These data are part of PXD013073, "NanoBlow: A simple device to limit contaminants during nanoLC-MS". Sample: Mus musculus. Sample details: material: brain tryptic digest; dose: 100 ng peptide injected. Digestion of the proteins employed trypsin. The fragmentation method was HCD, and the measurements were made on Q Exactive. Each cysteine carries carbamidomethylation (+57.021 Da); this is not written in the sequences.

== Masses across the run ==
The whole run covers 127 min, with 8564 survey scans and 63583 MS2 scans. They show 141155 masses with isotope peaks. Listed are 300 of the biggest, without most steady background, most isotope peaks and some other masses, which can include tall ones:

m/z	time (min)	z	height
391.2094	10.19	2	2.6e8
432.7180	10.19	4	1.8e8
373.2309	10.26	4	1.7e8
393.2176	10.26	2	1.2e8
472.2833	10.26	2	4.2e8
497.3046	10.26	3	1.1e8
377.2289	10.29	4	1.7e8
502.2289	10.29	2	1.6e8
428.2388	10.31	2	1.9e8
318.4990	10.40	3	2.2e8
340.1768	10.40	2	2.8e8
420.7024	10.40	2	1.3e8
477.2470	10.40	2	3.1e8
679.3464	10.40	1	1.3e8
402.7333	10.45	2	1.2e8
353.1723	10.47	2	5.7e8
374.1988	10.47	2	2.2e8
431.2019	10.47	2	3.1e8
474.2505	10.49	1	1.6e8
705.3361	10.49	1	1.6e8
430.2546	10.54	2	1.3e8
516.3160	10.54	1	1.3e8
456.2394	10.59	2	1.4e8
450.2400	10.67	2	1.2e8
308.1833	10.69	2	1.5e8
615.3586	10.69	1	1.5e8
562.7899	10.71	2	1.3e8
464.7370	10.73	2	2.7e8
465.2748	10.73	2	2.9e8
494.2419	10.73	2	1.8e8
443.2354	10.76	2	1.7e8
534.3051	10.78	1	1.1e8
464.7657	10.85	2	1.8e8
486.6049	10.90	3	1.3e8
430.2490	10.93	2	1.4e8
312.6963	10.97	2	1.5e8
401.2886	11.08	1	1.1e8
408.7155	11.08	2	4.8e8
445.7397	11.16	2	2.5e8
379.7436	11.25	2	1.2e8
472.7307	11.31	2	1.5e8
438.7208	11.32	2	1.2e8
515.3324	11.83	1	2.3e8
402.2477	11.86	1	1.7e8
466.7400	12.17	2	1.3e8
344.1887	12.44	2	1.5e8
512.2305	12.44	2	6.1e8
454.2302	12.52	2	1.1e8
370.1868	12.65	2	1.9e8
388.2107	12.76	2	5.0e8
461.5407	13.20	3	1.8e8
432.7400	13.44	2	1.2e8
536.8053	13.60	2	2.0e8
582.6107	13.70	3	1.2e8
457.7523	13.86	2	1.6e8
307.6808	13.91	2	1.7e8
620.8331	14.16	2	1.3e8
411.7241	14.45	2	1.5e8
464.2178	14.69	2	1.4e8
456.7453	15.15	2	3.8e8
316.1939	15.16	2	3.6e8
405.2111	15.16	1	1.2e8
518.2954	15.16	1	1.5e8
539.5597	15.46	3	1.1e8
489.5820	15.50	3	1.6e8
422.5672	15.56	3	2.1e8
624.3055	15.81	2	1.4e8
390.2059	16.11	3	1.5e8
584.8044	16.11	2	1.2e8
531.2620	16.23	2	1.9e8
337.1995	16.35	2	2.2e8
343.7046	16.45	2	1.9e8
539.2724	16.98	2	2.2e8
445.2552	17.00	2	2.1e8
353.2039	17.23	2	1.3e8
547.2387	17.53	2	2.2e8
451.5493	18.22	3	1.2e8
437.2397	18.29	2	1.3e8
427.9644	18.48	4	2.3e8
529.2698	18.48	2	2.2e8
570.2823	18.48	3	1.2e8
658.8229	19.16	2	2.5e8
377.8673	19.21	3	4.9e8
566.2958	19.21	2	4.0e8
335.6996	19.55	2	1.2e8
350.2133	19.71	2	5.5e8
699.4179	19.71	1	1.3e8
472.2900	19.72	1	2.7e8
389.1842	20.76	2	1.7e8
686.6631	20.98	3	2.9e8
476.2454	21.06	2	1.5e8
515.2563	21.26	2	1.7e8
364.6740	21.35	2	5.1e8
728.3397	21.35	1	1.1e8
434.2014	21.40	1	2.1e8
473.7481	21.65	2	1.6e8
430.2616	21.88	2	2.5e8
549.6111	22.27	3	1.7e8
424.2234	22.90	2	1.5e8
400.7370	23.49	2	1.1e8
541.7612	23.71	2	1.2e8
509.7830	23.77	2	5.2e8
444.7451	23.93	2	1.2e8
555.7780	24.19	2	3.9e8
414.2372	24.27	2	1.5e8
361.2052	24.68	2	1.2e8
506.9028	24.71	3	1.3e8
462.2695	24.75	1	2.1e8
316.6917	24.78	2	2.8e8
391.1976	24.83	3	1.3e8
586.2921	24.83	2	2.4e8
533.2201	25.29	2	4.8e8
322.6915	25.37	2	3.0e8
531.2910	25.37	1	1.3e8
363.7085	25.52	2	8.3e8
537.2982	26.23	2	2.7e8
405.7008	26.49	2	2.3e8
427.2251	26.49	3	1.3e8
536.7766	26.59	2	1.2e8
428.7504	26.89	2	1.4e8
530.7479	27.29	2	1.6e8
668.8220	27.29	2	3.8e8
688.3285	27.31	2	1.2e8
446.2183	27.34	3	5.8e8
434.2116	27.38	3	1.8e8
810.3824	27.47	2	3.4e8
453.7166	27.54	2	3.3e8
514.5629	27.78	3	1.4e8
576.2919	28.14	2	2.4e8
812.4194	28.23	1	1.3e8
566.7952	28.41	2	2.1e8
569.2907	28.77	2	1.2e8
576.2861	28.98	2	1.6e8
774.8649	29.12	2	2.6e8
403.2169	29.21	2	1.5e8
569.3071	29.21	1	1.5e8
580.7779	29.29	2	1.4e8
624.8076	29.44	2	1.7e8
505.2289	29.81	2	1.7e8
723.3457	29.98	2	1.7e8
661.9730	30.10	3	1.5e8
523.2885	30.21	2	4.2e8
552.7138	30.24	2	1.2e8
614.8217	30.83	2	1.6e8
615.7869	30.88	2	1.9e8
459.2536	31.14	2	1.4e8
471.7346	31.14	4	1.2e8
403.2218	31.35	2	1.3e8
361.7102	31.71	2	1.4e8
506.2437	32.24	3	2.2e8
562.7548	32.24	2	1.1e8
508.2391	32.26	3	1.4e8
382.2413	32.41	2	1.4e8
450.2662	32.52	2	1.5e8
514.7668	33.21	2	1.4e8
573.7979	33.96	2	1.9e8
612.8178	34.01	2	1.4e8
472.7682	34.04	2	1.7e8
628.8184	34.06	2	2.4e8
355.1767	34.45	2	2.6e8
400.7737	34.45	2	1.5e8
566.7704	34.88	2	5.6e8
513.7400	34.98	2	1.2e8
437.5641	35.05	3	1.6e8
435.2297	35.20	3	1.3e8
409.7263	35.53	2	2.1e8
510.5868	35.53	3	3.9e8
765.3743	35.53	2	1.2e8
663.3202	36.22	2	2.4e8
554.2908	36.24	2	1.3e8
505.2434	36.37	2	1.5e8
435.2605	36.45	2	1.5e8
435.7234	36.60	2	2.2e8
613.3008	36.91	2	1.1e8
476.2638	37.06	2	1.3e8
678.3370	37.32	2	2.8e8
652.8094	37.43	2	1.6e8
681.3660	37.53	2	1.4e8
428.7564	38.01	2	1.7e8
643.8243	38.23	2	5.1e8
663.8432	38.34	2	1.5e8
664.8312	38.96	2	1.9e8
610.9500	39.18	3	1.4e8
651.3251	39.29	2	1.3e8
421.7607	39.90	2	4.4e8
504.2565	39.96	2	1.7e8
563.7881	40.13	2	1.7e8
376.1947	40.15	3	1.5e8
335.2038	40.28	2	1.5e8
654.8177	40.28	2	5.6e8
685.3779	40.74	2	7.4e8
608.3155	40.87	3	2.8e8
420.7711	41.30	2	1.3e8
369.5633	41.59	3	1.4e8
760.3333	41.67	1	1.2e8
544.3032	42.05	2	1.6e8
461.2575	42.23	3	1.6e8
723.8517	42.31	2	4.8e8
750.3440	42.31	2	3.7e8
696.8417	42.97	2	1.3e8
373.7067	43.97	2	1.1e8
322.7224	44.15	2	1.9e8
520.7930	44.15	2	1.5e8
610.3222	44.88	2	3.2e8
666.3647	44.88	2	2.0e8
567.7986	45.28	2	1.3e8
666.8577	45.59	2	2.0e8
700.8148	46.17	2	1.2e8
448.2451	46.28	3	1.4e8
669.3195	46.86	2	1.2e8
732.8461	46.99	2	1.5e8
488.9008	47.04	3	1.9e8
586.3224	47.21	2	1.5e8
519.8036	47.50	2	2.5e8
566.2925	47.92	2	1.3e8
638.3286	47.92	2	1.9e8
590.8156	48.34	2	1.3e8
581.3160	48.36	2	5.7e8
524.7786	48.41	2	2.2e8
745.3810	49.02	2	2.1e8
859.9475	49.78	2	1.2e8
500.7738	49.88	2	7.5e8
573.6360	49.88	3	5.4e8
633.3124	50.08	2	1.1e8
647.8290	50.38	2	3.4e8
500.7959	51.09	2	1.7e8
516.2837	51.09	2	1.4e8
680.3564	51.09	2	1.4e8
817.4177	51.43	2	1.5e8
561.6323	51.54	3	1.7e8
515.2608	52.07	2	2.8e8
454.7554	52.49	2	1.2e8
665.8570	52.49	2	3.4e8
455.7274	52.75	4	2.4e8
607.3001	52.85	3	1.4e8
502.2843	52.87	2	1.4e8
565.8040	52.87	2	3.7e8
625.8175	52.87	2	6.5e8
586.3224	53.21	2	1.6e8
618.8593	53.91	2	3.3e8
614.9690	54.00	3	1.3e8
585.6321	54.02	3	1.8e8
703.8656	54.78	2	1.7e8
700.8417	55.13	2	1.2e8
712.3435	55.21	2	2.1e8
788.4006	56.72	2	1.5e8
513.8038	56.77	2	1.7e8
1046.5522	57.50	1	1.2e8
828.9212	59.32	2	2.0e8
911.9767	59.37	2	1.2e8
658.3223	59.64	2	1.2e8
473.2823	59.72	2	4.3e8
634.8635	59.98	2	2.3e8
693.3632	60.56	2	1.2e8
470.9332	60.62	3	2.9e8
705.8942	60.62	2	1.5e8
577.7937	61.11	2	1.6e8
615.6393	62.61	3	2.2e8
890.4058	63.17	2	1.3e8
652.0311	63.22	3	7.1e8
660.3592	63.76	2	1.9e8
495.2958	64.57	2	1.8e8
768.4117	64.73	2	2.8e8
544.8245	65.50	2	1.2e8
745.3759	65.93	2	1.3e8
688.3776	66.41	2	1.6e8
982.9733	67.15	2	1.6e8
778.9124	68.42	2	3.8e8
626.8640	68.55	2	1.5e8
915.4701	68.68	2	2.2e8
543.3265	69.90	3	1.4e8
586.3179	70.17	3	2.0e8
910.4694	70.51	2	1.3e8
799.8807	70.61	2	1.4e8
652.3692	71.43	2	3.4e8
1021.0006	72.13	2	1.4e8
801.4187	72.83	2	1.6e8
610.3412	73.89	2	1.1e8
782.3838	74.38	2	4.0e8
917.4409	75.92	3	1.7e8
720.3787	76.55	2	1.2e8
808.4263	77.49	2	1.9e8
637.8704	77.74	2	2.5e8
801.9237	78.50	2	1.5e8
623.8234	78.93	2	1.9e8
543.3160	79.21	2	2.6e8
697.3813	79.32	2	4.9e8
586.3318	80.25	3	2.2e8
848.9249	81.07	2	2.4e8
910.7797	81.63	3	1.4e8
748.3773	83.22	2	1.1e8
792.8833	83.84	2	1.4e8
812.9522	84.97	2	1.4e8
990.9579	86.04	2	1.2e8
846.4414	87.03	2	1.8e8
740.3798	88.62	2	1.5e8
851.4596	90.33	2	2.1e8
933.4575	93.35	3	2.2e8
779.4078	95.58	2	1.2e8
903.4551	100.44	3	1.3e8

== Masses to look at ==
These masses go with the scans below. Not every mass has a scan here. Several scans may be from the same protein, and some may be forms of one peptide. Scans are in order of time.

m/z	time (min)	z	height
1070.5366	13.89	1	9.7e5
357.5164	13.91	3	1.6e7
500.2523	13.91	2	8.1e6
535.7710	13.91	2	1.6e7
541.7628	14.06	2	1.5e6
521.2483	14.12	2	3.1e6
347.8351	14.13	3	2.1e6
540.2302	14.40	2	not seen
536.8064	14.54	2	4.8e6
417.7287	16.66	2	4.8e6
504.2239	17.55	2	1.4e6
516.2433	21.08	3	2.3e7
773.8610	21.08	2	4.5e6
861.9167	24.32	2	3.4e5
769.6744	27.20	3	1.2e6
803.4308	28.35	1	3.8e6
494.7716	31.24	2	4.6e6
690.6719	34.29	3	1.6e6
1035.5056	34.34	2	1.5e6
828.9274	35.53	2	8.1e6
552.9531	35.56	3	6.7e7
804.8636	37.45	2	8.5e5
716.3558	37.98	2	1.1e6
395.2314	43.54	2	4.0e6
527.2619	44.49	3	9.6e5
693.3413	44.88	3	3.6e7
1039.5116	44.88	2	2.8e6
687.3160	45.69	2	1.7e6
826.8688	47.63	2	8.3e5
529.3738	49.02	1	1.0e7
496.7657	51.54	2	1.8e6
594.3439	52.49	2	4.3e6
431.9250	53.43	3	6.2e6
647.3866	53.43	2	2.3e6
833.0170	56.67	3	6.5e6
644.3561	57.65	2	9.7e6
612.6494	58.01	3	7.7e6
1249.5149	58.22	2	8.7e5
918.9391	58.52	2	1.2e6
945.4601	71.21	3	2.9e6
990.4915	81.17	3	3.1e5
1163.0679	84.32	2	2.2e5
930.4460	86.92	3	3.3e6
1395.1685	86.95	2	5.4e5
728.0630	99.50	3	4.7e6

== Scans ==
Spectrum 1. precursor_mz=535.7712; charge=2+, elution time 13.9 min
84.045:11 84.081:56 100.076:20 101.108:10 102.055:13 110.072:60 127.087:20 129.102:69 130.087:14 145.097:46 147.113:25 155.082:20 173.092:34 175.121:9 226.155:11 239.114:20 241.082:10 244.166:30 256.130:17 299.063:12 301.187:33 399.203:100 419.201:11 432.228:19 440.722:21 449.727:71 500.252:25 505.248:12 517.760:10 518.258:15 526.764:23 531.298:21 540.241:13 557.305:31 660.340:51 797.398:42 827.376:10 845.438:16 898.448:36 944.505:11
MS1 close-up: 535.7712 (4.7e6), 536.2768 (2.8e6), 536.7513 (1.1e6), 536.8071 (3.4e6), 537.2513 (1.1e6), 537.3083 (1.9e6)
Ion assignments:
  147.113 y1
  244.166 y2
  301.187 y3
  432.228 y4
  531.298 y5
  660.340 y6
  797.398 y7
  399.203 y7 2+
  898.448 y8
  449.727 y8 2+
  500.252 y9 2+
  173.092 b2
  540.241 b5
  827.376 b8
  129.102 y1-H2O
  130.087 y1-NH3
  226.155 y2-H2O
  440.722 y8-H2O 2+
  155.082 b2-H2O
  256.130 b3-H2O
  145.097 a2
  526.764 precursor-H2O 2+
  239.114 int. TH
  84.045 immonium E-H2O
  84.081 immonium K-NH3
  101.108 immonium K
  102.055 immonium E
  110.072 immonium H
Call: ATTHEVMGPK [99%]
Source protein: Clathrin coat assembly protein AP180 (Snap91, Q61548)

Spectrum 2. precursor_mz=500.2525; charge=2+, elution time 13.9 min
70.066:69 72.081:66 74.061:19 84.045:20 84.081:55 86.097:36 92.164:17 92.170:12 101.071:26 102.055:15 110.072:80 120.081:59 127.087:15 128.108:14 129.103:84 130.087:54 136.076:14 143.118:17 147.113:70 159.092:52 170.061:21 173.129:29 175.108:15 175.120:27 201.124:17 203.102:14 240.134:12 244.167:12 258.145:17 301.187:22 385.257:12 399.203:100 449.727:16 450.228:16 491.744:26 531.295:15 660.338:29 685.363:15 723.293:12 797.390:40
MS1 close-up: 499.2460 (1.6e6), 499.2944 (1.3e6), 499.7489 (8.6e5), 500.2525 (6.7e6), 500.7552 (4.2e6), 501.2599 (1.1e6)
Compared with scan 1, the neutral mass is about 71.04 Da lighter. The two peak together, so the shorter may have broken off the longer in the ion source. Shared peaks include that scan's y1, y2, y3, y5, y6, y7, y7 2+ and y8 2+.
Ion assignments:
  147.113 y1
  244.167 y2
  301.187 y3
  531.295 y5
  660.338 y6
  797.390 y7
  399.203 y7 2+
  449.727 y8 2+
  203.102 b2
  129.103 y1-H2O
  130.087 y1-NH3
  74.061 a1
  175.108 a2
  70.066 immonium P
  72.081 immonium V
  84.045 immonium E-H2O
  84.081 immonium K-NH3
  102.055 immonium E
  110.072 immonium H
  450.228 y8 2+ isotope
Call: TTHEVMGPK [99%]
Source protein: Clathrin coat assembly protein AP180 (Snap91, Q61548)

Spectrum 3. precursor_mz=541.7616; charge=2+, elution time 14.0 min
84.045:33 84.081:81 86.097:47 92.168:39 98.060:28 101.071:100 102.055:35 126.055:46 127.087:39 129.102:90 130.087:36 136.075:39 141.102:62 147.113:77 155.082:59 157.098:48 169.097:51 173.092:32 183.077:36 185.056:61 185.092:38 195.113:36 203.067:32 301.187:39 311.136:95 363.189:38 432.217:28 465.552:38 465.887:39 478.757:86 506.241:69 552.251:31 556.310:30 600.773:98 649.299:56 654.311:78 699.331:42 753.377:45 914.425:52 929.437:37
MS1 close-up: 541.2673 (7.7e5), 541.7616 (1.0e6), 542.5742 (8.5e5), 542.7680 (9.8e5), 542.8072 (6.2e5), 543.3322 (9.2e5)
Ion assignments:
  147.113 y1
  699.331 y7
  914.425 y9
  506.241 y10 2+
  169.097 b2
  129.102 y1-H2O
  130.087 y1-NH3
  141.102 a2
  84.045 immonium Q-NH3
  84.081 immonium K-NH3
  101.071 immonium Q
Call: APSQFSSSGSK [99%]
Source protein: Isoform 2 of Interactor protein for cytohesin exchange factors 1 (Ipcef1, Q5DU31-2) (or a close relative)

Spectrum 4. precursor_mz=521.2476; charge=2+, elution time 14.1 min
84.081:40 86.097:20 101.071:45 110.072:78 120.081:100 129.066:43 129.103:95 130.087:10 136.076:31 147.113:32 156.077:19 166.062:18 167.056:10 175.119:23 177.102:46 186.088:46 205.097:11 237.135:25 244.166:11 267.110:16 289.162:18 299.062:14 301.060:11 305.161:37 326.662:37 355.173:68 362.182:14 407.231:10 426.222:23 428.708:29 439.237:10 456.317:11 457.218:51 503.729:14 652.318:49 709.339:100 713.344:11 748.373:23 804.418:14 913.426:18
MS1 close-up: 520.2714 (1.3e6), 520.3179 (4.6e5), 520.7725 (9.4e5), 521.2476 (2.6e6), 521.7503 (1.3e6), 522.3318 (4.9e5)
Ion assignments:
  175.119 y1
  289.162 y2
  426.222 y3
  652.318 y5
  326.662 y5 2+
  709.339 y6
  355.173 y6 2+
  428.708 y7 2+
  913.426 y8
  457.218 y8 2+
  129.066 b2
  186.088 b3
  101.071 a2
  177.102 int. GF-CO
  205.097 int. GF
  267.110 int. EH
  110.072 immonium H
  120.081 immonium F
Call: GAGFGPEHNR [99%]
Source protein: OCIA domain-containing protein 2 (Ociad2, Q9D8W7)

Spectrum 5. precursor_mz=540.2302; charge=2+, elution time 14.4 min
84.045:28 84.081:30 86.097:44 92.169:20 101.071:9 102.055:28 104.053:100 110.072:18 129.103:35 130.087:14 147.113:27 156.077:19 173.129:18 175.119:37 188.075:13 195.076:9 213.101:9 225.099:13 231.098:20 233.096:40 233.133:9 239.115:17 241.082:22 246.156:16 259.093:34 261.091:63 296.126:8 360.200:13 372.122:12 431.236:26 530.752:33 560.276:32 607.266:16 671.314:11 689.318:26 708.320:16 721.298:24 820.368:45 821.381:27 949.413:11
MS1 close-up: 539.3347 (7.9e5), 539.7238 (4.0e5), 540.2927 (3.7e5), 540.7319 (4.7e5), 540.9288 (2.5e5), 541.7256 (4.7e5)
Ion assignments:
  175.119 y1
  360.200 y3
  431.236 y4
  560.276 y5
  689.318 y6
  820.368 y7
  949.413 y8
  259.093 b2
  671.314 y6-H2O
  241.082 b2-H2O
  372.122 b3-H2O
  102.055 a1
  231.098 a2
  233.096 int. EM-CO
  261.091 int. EM
  84.045 immonium E-H2O
  104.053 immonium M
Call: EEMEEAANR at M+1 [99%]
Source protein: Rho GTPase-activating protein 44 (Arhgap44, Q5SSM3)

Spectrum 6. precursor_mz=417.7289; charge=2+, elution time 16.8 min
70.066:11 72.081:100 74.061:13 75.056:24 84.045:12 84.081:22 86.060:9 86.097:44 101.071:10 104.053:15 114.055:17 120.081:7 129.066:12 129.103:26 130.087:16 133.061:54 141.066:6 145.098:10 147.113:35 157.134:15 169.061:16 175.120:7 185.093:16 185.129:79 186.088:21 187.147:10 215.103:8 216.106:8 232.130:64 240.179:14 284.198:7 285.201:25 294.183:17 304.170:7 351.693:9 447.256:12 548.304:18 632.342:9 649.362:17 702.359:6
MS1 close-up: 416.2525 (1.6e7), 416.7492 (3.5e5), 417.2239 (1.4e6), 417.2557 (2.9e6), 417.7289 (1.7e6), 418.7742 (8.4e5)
Ion assignments:
  147.113 y1
  294.183 y2
  649.362 y5
  186.088 b2
  129.103 y1-H2O
  130.087 y1-NH3
  632.342 y5-NH3
  169.061 b2-NH3
  72.081 immonium V
  84.045 immonium Q-NH3
  84.081 immonium K-NH3
  101.071 immonium Q
  120.081 immonium F
Call: GQQQVFK [95%]
Source protein: Trifunctional enzyme subunit alpha, mitochondrial (Hadha, Q8BMS1)

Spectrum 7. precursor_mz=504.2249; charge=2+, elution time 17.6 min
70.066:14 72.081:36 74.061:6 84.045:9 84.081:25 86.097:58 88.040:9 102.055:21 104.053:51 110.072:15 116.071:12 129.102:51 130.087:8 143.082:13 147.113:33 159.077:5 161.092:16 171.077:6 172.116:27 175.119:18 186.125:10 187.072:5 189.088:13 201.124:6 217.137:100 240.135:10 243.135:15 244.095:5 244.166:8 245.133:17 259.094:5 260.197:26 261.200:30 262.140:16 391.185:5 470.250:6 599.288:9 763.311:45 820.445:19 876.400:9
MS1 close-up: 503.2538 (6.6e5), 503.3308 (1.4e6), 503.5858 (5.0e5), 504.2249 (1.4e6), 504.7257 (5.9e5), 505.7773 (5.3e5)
Ion assignments:
  262.140 y2
  391.185 y3
  763.311 y7
  876.400 y8
  245.133 b2
  217.137 a2
  244.095 int. GGE
  84.045 immonium E-H2O
  84.081 immonium K-NH3
  86.097 immonium L/I
  88.040 immonium D
  102.055 immonium E
  104.053 immonium M
Call: MLGGEEEKD [65%]
Source protein: Complexin-2 (Cplx2, P84086), if the peptide is right

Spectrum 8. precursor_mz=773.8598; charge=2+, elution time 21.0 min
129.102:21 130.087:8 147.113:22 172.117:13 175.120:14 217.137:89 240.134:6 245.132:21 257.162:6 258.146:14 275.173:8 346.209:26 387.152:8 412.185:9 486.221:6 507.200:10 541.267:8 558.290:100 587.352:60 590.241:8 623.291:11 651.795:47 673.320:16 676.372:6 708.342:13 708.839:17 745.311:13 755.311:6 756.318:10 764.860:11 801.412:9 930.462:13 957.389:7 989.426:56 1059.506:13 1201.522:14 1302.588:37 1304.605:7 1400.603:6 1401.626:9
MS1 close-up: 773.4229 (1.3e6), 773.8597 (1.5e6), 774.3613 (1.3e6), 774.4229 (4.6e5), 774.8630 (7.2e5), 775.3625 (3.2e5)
Ion assignments:
  147.113 y1
  275.173 y2
  346.209 y3
  558.290 y5
  673.320 y6
  801.412 y7
  930.462 y8
  1059.506 y9
  623.291 y11 2+
  1302.588 y12
  651.795 y12 2+
  708.342 y13 2+
  245.132 b2
  989.426 b9
  1201.522 b11
  1400.603 b13
  129.102 y1-H2O
  130.087 y1-NH3
  257.162 y2-H2O
  258.146 y2-NH3
  541.267 y5-NH3
  217.137 a2
  764.860 precursor-H2O 2+
  412.185 int. PDAQ
  708.839 y13 2+ isotope
Call: MLGGEEEKDPDAQK [99%]
Source protein: Complexin-2 (Cplx2, P84086)

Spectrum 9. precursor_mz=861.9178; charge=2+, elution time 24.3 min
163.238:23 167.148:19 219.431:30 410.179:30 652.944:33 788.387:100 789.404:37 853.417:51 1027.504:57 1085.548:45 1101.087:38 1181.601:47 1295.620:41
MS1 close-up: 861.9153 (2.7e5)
Ion assignments:
  788.387 y8
  1027.504 y11
  1181.601 y13
  1295.620 y15
  410.179 b7-H2O
Call: AGGGGGAGGPGPAAPSSPSSAR [60%]
Source protein: ubiquitinyl hydrolase 1 (Usp31, E9Q6Y8), if the peptide is right

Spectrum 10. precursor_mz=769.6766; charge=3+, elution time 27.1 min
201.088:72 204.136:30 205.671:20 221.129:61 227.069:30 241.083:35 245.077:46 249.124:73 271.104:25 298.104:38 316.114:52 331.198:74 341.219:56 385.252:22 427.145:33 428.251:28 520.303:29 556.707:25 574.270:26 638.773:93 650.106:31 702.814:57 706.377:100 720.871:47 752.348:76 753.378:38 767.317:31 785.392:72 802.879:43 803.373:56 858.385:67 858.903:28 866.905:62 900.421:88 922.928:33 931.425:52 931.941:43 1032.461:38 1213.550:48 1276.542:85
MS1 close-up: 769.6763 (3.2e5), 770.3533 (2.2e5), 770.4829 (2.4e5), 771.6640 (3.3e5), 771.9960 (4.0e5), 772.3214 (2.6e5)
Ion assignments: nothing assigned
Call: unidentified

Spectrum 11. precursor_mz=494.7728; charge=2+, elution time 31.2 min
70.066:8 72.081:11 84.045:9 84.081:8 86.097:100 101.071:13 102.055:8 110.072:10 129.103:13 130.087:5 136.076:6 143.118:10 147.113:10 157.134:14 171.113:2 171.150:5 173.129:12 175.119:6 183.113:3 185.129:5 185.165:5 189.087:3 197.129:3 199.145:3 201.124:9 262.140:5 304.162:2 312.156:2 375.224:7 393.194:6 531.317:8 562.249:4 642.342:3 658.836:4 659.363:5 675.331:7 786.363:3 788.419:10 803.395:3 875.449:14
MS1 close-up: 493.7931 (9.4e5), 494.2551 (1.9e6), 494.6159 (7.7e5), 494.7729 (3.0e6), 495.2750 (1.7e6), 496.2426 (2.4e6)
Ion assignments:
  147.113 y1
  262.140 y2
  375.224 y3
  531.317 y5
  788.419 y7
  875.449 y8
  201.124 b2
  129.103 y1-H2O
  130.087 y1-NH3
  642.342 y6-NH3
  183.113 b2-H2O
  312.156 b3-H2O
  173.129 a2
  72.081 immonium V
  84.045 immonium E-H2O
  84.081 immonium K-NH3
  86.097 immonium L/I
  101.071 immonium Q
  102.055 immonium E
Call: LSEQGVLDK [99%]
Source protein: a variant or close relative of Glutamate receptor 2 (Gria2, P23819)

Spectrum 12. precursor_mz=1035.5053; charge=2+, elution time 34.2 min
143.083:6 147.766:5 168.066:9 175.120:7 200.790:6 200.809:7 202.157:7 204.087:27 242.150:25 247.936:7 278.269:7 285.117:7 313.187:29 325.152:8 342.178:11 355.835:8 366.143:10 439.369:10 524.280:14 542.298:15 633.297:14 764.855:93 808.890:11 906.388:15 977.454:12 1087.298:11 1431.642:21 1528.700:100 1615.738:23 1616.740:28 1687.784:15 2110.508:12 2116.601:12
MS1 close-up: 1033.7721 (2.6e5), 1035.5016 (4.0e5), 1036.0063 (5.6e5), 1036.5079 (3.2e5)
Ion assignments:
  175.120 y1
  633.297 y6
  906.388 y9
  1431.642 y15
  1528.700 y16
  764.855 y16 2+
  1615.738 y17
  242.150 b2
  313.187 b3
  542.298 b6
  524.280 b6-H2O
  143.083 int. AA
  342.178 int. QAAA
  1616.740 y17 isotope
Call: IQAAASPPANATAASDTNAGDR [90%]
Source protein: Glycogen synthase kinase-3 beta (Gsk3b, Q9WV60)

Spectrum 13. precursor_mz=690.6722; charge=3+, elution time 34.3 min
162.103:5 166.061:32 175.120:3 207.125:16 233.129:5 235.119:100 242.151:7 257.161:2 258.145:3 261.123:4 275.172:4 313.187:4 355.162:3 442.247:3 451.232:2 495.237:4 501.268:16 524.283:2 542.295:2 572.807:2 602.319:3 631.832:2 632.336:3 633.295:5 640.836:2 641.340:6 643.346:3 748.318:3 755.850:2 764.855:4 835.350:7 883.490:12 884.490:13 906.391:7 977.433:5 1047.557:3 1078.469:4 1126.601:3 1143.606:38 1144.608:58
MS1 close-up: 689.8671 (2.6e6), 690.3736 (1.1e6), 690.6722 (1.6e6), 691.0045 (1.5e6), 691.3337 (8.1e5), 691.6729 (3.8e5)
The same neutral mass as scan 12, in a different charge state and at about the same time. Shared peaks include that scan's b2, b3, b6, y1, y6, y9 and y16 2+.
Ion assignments:
  175.120 y1
  633.295 y6
  748.318 y7
  835.350 y8
  906.391 y9
  977.433 y10
  1078.469 y11
  764.855 y16 2+
  242.151 b2
  313.187 b3
  542.295 b6
  755.850 y16-H2O 2+
  524.283 b6-H2O
Call: IQAAASPPANATAASDTNAGDR [90%]
Source protein: Glycogen synthase kinase-3 beta (Gsk3b, Q9WV60)
Likely also present: PHPYPALTPEQK/2 at m/z 689.37, with b2 235.119, y2 275.172, b4 495.237, y4 501.268, y5 602.319, y8 883.490, y10 1143.606

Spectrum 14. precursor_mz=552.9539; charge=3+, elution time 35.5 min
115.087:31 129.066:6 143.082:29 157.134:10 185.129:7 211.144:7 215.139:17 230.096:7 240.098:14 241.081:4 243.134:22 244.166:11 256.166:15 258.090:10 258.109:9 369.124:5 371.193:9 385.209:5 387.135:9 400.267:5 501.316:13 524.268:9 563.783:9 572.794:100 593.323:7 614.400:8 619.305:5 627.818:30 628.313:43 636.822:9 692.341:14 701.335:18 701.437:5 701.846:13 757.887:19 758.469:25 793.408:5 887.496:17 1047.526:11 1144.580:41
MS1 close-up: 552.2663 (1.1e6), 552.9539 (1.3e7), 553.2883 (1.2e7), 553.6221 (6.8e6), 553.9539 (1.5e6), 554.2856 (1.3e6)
Ion assignments:
  244.166 y2
  400.267 y3
  501.316 y4
  614.400 y5
  701.437 y6
  887.496 y8
  1047.526 y9
  524.268 y9 2+
  1144.580 y10
  572.794 y10 2+
  636.822 y11 2+
  757.887 y13 2+
  793.408 y14 2+
  143.082 b2
  256.166 b3
  385.209 b4
  563.783 y10-H2O 2+
  627.818 y11-H2O 2+
  628.313 y11-NH3 2+
  692.341 y12-H2O 2+
  115.087 a2
  157.134 int. AL-CO
  185.129 int. AL
  215.139 int. LT
  230.096 int. PC-CO
  240.098 int. EQ-H2O
  243.134 int. LE
  258.090 int. PC
  258.109 int. EQ
  369.124 int. PCE-H2O
  371.193 int. LEQ
  387.135 int. PCE
Call: AALEQPCEGSLTRPK [99%]
Source protein: Complexin-2 (Cplx2, P84086)

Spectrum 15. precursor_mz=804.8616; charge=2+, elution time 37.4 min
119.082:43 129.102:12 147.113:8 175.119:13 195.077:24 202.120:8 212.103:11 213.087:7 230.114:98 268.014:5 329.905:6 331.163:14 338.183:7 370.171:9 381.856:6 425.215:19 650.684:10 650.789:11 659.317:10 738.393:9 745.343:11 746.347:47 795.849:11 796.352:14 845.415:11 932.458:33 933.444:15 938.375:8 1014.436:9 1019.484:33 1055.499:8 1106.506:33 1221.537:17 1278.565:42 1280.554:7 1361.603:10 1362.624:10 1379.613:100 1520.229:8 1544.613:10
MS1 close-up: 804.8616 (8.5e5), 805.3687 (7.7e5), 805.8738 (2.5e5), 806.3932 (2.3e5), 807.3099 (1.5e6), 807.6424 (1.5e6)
Ion assignments:
  175.119 y1
  338.183 y2
  425.215 y3
  659.317 y5
  746.347 y6
  845.415 y7
  932.458 y8
  1019.484 y9
  1106.506 y10
  1221.537 y11
  1278.565 y12
  1379.613 y13
  230.114 b2
  331.163 b3
  1361.603 y13-H2O
  212.103 b2-H2O
  213.087 b2-NH3
  370.171 b4-H2O
  202.120 a2
  795.849 precursor-H2O 2+
  796.352 precursor-NH3 2+
Call: TQTGDSSSVSSFSYR [99%]
Source protein: GRIP1-associated protein 1 (Gripap1, Q8VD04)

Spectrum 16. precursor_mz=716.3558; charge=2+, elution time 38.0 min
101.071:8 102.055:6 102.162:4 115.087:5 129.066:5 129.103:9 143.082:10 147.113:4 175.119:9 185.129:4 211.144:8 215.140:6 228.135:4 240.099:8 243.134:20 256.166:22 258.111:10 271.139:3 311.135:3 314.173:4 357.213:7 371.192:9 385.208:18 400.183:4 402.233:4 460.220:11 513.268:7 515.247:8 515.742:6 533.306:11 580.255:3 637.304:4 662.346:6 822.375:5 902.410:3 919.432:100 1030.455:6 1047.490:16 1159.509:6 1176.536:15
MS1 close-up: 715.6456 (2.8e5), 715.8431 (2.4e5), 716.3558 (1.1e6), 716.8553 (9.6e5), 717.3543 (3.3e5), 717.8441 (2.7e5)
Compared with scan 14, this peptide measures about 225.14 Da lighter. Recurring here: scan 14's b2, b3 and b4. Moved by the same mass, divided by the ion's charge: scan 14's y3 to 175.119 (y1 here), y8 to 662.346 (y6 here), y9 to 822.375 (y7 here), y10 to 919.432 (y8 here), y10 2+ to 460.220 (y8 2+ here).
Ion assignments:
  175.119 y1
  533.306 y5
  662.346 y6
  822.375 y7
  919.432 y8
  460.220 y8 2+
  1047.490 y9
  1176.536 y10
  143.082 b2
  256.166 b3
  385.208 b4
  513.268 b5
  902.410 y8-NH3
  1030.455 y9-NH3
  515.247 y9-H2O 2+
  1159.509 y10-NH3
  580.255 y10-NH3 2+
  115.087 a2
  357.213 a4
  185.129 int. AL
  215.140 int. LT
  240.099 int. EQ-H2O
  243.134 int. LE
  258.111 int. EQ
  314.173 int. ALE
  371.192 int. LEQ
  101.071 immonium Q
  102.055 immonium E
Call: AALEQPCEGSLTR [99%]
Source protein: Complexin-2 (Cplx2, P84086)

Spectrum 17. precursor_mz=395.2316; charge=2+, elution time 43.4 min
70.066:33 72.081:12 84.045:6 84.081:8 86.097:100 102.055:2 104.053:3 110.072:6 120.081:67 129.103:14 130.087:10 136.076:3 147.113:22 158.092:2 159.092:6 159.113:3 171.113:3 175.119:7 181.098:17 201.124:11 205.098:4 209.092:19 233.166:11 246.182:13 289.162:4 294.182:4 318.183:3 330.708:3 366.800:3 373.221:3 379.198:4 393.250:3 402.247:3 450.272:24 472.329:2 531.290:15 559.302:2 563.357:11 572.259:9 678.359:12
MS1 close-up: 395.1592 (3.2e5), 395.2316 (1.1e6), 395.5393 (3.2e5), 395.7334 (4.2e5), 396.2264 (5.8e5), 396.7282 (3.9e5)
Ion assignments:
  147.113 y1
  246.182 y2
  393.250 y3
  450.272 y4
  563.357 y5
  330.708 y6 2+
  129.103 y1-H2O
  130.087 y1-NH3
  209.092 b2-H2O
  379.198 b4-H2O
  102.055 a1
  171.113 int. LG
  205.098 int. GF
  318.183 int. LGF
  70.066 immonium P
  72.081 immonium V
  84.045 immonium E-H2O
  84.081 immonium K-NH3
  86.097 immonium L/I
  120.081 immonium F
Call: EPLGFVK [99%]
Source protein: Synaptophysin (Syp, Q62277)

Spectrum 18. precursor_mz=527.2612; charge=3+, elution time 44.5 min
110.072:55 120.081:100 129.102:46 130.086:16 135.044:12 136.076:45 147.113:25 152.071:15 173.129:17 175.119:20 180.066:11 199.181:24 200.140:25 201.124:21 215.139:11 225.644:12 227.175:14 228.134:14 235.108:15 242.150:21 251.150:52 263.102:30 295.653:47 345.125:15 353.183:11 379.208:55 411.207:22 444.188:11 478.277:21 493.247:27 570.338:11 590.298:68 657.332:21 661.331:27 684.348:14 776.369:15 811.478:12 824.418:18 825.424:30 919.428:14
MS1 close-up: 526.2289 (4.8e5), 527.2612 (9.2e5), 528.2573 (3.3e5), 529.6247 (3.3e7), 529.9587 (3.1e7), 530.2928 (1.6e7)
Ion assignments: nothing assigned
Call: no peptide assigned

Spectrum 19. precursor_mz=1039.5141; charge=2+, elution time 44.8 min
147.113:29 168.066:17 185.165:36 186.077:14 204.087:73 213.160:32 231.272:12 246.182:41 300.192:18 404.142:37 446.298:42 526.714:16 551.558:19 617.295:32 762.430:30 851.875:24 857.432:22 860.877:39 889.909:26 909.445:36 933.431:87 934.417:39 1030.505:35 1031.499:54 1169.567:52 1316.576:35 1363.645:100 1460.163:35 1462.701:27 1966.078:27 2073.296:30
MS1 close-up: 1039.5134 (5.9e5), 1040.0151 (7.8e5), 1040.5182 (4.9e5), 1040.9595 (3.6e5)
Ion assignments:
  147.113 y1
  246.182 y2
  446.298 y4
  762.430 y7
  1169.567 y10
  1363.645 y12
  1462.701 y13
  889.909 y16 2+
  933.431 y17 2+
  213.160 b2
  300.192 b3
  909.445 b9
  1316.576 b12
  185.165 a2
  1030.505 precursor-H2O 2+
  404.142 int. SSND
Call: IVSSNDVGHDEYSTQSLVK [99%]
Source protein: Spectrin beta chain, non-erythrocytic 1 (Sptbn1, Q62261)

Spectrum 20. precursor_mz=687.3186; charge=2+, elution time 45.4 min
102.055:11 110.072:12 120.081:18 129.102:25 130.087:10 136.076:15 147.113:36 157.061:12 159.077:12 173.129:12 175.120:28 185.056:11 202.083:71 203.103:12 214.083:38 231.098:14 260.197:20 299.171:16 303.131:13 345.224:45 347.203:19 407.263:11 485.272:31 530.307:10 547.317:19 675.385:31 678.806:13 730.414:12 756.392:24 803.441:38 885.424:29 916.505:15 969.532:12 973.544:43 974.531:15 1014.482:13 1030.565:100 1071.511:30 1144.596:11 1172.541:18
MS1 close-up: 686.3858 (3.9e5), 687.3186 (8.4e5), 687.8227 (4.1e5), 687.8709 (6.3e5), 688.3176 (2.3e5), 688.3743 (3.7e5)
Ion assignments:
  147.113 y1
  260.197 y2
  407.263 y3
  756.392 y6
  885.424 y7
  1014.482 y8
  1071.511 y9
  1172.541 y10
  202.083 b2
  303.131 b3
  129.102 y1-H2O
  130.087 y1-NH3
  185.056 b2-NH3
  678.806 precursor-NH3 2+
  102.055 immonium E
  120.081 immonium F
  136.076 immonium Y
Call: SNTGEEGEYFLK [99%]
Source protein: RNA-binding protein Nova-2 (Nova2, A0A1W2P872)
Likely also present: GSSLGGLQQTVTAR/2 at m/z 687.88, with y1 175.120, y3 347.203, y5 547.317, y7 803.441, y9 973.544, y10 1030.565

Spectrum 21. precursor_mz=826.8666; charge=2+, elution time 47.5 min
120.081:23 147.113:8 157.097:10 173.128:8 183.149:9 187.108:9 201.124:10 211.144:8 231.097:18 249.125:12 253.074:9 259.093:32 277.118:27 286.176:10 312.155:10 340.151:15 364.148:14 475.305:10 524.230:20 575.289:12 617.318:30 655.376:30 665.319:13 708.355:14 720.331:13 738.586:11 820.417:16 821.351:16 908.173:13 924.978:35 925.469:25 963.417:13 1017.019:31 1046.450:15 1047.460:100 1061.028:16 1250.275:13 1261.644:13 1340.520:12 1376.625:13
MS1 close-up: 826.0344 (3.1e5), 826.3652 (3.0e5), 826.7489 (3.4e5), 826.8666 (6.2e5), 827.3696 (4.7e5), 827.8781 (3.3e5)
Ion assignments:
  575.289 y5
  821.351 y7
  1047.460 y9
  524.230 y9 2+
  1376.625 y12
  277.118 b2
  364.148 b3
  963.417 b8
  249.125 a2
  120.081 immonium F
Call: FESLEPEMN(deam)NQASR [65%]
Source protein: Spectrin beta chain, non-erythrocytic 1 (Sptbn1, Q62261), if the peptide is right

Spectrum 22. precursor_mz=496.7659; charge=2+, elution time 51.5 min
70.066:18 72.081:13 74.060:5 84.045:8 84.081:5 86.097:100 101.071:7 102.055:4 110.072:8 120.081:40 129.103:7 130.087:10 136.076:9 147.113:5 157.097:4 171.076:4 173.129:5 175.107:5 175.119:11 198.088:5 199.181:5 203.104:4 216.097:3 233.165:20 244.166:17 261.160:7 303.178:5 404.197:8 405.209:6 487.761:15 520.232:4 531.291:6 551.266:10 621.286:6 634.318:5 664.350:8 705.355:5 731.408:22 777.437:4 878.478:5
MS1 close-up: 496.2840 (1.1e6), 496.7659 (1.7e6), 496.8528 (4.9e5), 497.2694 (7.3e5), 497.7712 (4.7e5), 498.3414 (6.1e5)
Ion assignments:
  147.113 y1
  244.166 y2
  404.197 y3
  551.266 y4
  664.350 y5
  777.437 y6
  216.097 b2
  129.103 y1-H2O
  130.087 y1-NH3
  198.088 b2-H2O
  101.071 a1
  487.761 precursor-H2O 2+
  233.165 int. LF-CO
  261.160 int. LF
  70.066 immonium P
  84.045 immonium Q-NH3
  84.081 immonium K-NH3
  86.097 immonium L/I
  120.081 immonium F
Call: QSLLFCPK [99%]
Source protein: OCIA domain-containing protein 2 (Ociad2, Q9D8W7)

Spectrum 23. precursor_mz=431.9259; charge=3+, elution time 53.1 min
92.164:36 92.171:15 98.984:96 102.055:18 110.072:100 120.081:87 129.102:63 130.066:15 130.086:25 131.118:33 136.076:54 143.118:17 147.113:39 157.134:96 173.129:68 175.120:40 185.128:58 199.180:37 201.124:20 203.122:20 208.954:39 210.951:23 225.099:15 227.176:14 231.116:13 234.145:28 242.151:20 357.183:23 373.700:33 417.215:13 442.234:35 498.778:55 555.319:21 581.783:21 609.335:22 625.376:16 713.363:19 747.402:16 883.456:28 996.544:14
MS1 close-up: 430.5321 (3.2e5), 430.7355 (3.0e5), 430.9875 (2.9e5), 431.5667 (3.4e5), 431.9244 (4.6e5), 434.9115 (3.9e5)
Ion assignments:
  147.113 y1
  234.145 y2
  713.363 y6
  357.183 y6 2+
  883.456 y8
  442.234 y8 2+
  996.544 y9
  498.778 y9 2+
  555.319 y10 2+
  185.128 b2
  129.102 y1-H2O
  130.086 y1-NH3
  157.134 a2
  102.055 immonium E
  110.072 immonium H
Call: LAILGIHNEVSK [99%]
Source protein: Alpha-actinin-1 (Actn1, Q7TPR4)

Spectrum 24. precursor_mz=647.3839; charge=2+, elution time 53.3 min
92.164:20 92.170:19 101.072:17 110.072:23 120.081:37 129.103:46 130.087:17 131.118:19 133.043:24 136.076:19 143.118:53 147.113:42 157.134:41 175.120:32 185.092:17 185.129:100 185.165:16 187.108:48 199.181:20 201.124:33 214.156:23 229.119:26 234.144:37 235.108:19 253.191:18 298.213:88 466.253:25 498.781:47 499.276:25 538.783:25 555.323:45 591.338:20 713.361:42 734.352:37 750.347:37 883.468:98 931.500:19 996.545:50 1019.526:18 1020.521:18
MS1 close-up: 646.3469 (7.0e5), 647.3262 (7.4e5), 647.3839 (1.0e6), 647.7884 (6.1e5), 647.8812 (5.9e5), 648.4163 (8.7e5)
Same neutral mass as scan 23, in a different charge state and at about the same time. Recurring here: that scan's b2, y1, y2, y6, y8, y9, y9 2+ and y10 2+.
Ion assignments:
  147.113 y1
  234.144 y2
  713.361 y6
  883.468 y8
  996.545 y9
  498.781 y9 2+
  555.323 y10 2+
  185.129 b2
  298.213 b3
  129.103 y1-H2O
  130.087 y1-NH3
  157.134 a2
  187.108 int. VS
  201.124 int. EV-CO
  229.119 int. EV
  110.072 immonium H
Call: LAILGIHNEVSK [99%]
Source protein: Alpha-actinin-1 (Actn1, Q7TPR4)

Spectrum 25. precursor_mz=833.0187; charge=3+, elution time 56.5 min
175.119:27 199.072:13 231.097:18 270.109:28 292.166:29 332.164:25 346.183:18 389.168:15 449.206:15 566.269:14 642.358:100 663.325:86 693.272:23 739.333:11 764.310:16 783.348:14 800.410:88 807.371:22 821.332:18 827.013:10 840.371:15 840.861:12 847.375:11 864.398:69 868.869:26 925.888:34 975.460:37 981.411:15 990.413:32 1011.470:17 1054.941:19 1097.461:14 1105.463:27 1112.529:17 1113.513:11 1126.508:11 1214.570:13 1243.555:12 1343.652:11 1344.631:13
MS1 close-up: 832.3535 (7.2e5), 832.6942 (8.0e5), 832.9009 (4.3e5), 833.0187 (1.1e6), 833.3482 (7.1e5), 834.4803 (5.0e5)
Ion assignments:
  175.119 y1
  642.358 y5
  975.460 y8
  1112.529 y9
  1243.555 y10
  739.333 y12 2+
  840.371 y14 2+
  868.869 y15 2+
  925.888 y16 2+
  990.413 y17 2+
  1054.941 y18 2+
  1105.463 y19 2+
  389.168 b4
  981.411 y17-H2O 2+
  270.109 b3-H2O
  827.013 precursor-H2O 3+
  231.097 int. ET
Call: ASETEENGSDSFMHSMDPQLER [99%]
Source protein: Dynamin-1 (Dnm1, P39053)

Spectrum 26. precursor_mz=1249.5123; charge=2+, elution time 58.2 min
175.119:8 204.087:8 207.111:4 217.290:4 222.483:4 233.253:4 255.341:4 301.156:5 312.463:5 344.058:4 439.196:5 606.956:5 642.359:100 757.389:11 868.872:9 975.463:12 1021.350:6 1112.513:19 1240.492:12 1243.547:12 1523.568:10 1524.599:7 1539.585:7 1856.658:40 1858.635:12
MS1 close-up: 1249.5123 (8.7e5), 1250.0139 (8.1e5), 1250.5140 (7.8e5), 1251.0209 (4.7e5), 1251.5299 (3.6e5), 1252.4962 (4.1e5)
Compared with scan 25, the neutral mass is about 0.98 Da heavier. Shared peaks include that scan's y1, y5, y8, y9, y10 and y15 2+.
Ion assignments:
  175.119 y1
  642.359 y5
  757.389 y6
  975.463 y8
  1112.513 y9
  1243.547 y10
  868.872 y15 2+
  1021.350 b10
  1523.568 b14
  1856.658 b17
  1240.492 precursor-H2O 2+
Call: ASETEEN(deam)GSDSFMHSMDPQLER [80%]
Source protein: Dynamin-1 (Dnm1, P39053), if the peptide is right

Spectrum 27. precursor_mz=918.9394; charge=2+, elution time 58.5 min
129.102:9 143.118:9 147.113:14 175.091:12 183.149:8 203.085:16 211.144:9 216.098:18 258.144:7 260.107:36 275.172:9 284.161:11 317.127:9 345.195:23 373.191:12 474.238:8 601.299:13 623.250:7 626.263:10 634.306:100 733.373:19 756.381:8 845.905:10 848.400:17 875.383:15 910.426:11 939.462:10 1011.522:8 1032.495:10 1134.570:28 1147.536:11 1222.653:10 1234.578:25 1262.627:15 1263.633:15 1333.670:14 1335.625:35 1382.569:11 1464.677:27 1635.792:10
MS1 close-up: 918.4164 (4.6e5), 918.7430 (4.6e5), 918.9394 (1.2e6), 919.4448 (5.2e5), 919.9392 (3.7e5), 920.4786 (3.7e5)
Ion assignments:
  147.113 y1
  634.306 y6
  733.373 y7
  848.400 y8
  1234.578 y12
  1335.625 y13
  1464.677 y14
  203.085 b2
  260.107 b3
  373.191 b4
  129.102 y1-H2O
  175.091 a2
  345.195 a4
  910.426 precursor-NH3 2+
  284.161 int. VPS
Call: AMGIETSDIADVPSDTSK [99%]
Source protein: 1-phosphatidylinositol 4,5-bisphosphate phosphodiesterase (Plcb4, Q91UZ1)

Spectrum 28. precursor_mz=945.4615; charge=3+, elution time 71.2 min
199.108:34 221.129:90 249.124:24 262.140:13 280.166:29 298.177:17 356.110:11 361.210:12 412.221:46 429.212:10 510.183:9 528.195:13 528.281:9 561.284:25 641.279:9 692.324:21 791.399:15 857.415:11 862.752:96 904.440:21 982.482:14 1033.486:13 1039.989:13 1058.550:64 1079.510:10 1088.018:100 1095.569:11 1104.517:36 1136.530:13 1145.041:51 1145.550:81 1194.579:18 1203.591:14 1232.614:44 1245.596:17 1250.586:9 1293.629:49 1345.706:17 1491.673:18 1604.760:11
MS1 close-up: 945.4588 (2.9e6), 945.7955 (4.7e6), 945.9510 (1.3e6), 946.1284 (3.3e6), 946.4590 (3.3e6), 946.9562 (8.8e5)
Ion assignments:
  262.140 y2
  361.210 y3
  904.440 y8
  1033.486 y9
  1104.517 y10
  1203.591 y11
  1491.673 y13
  1604.760 y14
  1088.018 y20 2+
  1145.041 y21 2+
  1194.579 y22 2+
  1293.629 y24 2+
  862.752 y24 3+
  249.124 b2
  1079.510 y20-NH3 2+
  1136.530 y21-NH3 2+
  429.212 b4-H2O
  528.281 b5-H2O
  221.129 a2
  199.108 int. PT
  280.166 int. PTV-H2O
  298.177 int. PTV
  412.221 int. PTVN
  1145.550 y21 2+ isotope
Call: TFPTVNPSTGEVICQVAEGNKEDVDK [90%]
Source protein: Aldehyde dehydrogenase, mitochondrial (Aldh2, P47738)

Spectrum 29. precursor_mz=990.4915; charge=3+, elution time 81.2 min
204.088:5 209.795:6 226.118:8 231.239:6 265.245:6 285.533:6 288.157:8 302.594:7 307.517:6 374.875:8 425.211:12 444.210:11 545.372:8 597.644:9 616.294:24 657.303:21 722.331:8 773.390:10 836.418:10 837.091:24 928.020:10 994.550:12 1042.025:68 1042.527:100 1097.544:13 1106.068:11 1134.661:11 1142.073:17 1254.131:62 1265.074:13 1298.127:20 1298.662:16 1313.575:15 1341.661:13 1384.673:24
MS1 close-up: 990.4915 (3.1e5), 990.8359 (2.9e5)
Ion assignments:
  226.118 y3 2+
  1042.527 y18 2+
  1142.073 y20 2+
  1341.661 y24 2+
  288.157 b3
  1097.544 y19-H2O 2+
  444.210 b5-H2O
Call: SLSSSPQAQPPRPAELSDEEVAELFQ(deam)R [25%]; SLSSSPQAQPPRPAELSDEEVAELFQR at M+1 [25%]
Source protein: GRIP1-associated protein 1 (Gripap1, Q8VD04), if the peptide is right

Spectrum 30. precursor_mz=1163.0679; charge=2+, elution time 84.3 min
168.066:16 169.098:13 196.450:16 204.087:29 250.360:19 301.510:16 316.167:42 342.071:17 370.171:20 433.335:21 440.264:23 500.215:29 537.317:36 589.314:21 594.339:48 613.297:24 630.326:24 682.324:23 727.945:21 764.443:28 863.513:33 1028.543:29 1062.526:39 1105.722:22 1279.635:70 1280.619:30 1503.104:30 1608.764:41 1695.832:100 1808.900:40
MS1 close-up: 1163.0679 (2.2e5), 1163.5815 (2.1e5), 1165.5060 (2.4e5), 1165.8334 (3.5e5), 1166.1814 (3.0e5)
Ion assignments:
  440.264 y4
  537.317 y5
  594.339 y6
  764.443 y8
  863.513 y9
  1279.635 y13
  1695.832 y17
  1808.900 y18
  1062.526 y21 2+
  370.171 b4
  630.326 b6
  500.215 b5-NH3
  613.297 b6-NH3
  169.098 int. PA
  316.167 int. PAF
Call: NSPAFLSTDLGDEDVGLGPPAPR [90%]
Source protein: SH3 and multiple ankyrin repeat domains protein 2 (Shank2, Q80Z38)

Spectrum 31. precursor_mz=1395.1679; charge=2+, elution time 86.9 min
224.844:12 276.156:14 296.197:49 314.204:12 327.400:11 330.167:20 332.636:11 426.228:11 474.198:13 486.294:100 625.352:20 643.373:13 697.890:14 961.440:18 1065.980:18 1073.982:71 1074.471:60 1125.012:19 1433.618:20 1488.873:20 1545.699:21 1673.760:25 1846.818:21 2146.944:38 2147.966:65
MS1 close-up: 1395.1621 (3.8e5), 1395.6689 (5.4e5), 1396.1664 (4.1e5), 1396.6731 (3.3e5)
Ion assignments:
  276.156 y2
  486.294 y4
  961.440 y7
  1545.699 y12
  1673.760 y13
  2146.944 y18
  1073.982 y18 2+
  314.204 b3
  643.373 b6
  296.197 b3-H2O
  625.352 b6-H2O
  330.167 int. IDT
  474.198 int. PGFGD
Call: LTVIDTPGFGDQINNENCWEPIEK [90%]
Source protein: Neuronal-specific septin-3 (Septin3, Q9Z1S5)

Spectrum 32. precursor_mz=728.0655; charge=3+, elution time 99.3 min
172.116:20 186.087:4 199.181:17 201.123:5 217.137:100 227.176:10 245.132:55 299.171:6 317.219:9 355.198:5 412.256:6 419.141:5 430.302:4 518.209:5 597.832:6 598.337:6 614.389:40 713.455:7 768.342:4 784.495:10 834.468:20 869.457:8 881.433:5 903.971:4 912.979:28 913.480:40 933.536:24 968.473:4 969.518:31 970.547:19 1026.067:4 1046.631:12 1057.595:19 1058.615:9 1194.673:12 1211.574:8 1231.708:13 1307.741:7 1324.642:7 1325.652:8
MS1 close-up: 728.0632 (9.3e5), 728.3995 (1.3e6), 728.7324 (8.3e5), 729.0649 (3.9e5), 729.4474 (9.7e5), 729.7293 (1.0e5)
Ion assignments:
  317.219 y3
  430.302 y4
  614.389 y6
  713.455 y7
  784.495 y8
  1057.595 y10
  1194.673 y11
  597.832 y11 2+
  1307.741 y12
  869.457 y16 2+
  912.979 y17 2+
  969.518 y18 2+
  1026.067 y19 2+
  245.132 b2
  903.971 y17-H2O 2+
  217.137 a2
  199.181 int. LI-CO
  201.123 int. IS
  227.176 int. LI
  355.198 int. AVPS
  419.141 int. SSED
  598.337 y11 2+ isotope
  913.480 y17 2+ isotope
Call: MLISSEDVLHSWAVPSLGLK [99%]
Source protein: Cytochrome c oxidase subunit 2 (Mtco2, P00405)

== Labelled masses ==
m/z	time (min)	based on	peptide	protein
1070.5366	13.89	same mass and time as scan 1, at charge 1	ATTHEVMGPK	Snap91
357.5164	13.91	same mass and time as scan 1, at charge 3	ATTHEVMGPK	Snap91
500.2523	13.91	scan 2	TTHEVMGPK	Snap91
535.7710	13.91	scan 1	ATTHEVMGPK	Snap91
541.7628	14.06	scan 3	APSQFSSSGSK	Ipcef1 (or a close relative)
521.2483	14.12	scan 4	GAGFGPEHNR	Ociad2
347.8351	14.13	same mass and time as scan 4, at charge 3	GAGFGPEHNR	Ociad2
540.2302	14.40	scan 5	EEMEEAANR at M+1	Arhgap44
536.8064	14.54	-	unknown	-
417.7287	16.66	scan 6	GQQQVFK	Hadha
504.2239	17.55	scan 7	MLGGEEEKD (uncertain)	Cplx2, if the peptide is right
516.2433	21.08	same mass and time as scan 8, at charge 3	MLGGEEEKDPDAQK	Cplx2
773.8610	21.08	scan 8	MLGGEEEKDPDAQK	Cplx2
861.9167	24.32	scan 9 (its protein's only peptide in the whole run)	AGGGGGAGGPGPAAPSSPSSAR (uncertain)	Usp31, if the peptide is right (rests on one peptide)
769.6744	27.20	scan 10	unknown	-
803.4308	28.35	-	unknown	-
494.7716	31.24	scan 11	LSEQGVLDK	a variant or close relative of Gria2
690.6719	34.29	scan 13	IQAAASPPANATAASDTNAGDR	Gsk3b
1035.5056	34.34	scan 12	IQAAASPPANATAASDTNAGDR	Gsk3b
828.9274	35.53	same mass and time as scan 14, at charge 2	AALEQPCEGSLTRPK	Cplx2
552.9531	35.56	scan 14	AALEQPCEGSLTRPK	Cplx2
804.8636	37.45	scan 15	TQTGDSSSVSSFSYR	Gripap1
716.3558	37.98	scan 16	AALEQPCEGSLTR	Cplx2
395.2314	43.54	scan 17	EPLGFVK	Syp
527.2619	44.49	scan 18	unknown	-
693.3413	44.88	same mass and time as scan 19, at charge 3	IVSSNDVGHDEYSTQSLVK	Sptbn1
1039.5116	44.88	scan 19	IVSSNDVGHDEYSTQSLVK	Sptbn1
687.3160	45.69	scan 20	SNTGEEGEYFLK	Nova2
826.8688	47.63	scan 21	FESLEPEMN(deam)NQASR (uncertain)	Sptbn1, if the peptide is right
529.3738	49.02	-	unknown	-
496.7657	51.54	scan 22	QSLLFCPK	Ociad2
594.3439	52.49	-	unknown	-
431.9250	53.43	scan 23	LAILGIHNEVSK	Actn1
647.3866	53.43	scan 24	LAILGIHNEVSK	Actn1
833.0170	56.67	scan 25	ASETEENGSDSFMHSMDPQLER	Dnm1
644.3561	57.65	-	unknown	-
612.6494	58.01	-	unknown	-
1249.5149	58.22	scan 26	ASETEEN(deam)GSDSFMHSMDPQLER (uncertain)	Dnm1, if the peptide is right
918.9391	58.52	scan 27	AMGIETSDIADVPSDTSK	Plcb4
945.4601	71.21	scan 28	TFPTVNPSTGEVICQVAEGNKEDVDK	Aldh2
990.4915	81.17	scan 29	SLSSSPQAQPPRPAELSDEEVAELFQ(deam)R (only a guess)	Gripap1, if the peptide is right
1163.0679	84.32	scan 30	NSPAFLSTDLGDEDVGLGPPAPR	Shank2
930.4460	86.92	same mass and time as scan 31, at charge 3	LTVIDTPGFGDQINNENCWEPIEK	Septin3
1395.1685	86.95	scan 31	LTVIDTPGFGDQINNENCWEPIEK	Septin3
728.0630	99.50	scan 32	MLISSEDVLHSWAVPSLGLK	Mtco2

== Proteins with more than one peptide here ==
- Scans 1 and 2: 2 peptides of Clathrin coat assembly protein AP180 (Snap91, Q61548). These scans cover residues 29-38 of its 901 residues.
- Scans 4 and 22: 2 peptides of OCIA domain-containing protein 2 (Ociad2, Q9D8W7). These scans cover residues 22-29 and 119-128 of its 154 residues.
- Scans 8, 14 and 16: 3 peptides of Complexin-2 (Cplx2, P84086). These scans cover residues 19-32 and 84-98 of its 134 residues. Scan 7 may belong here too.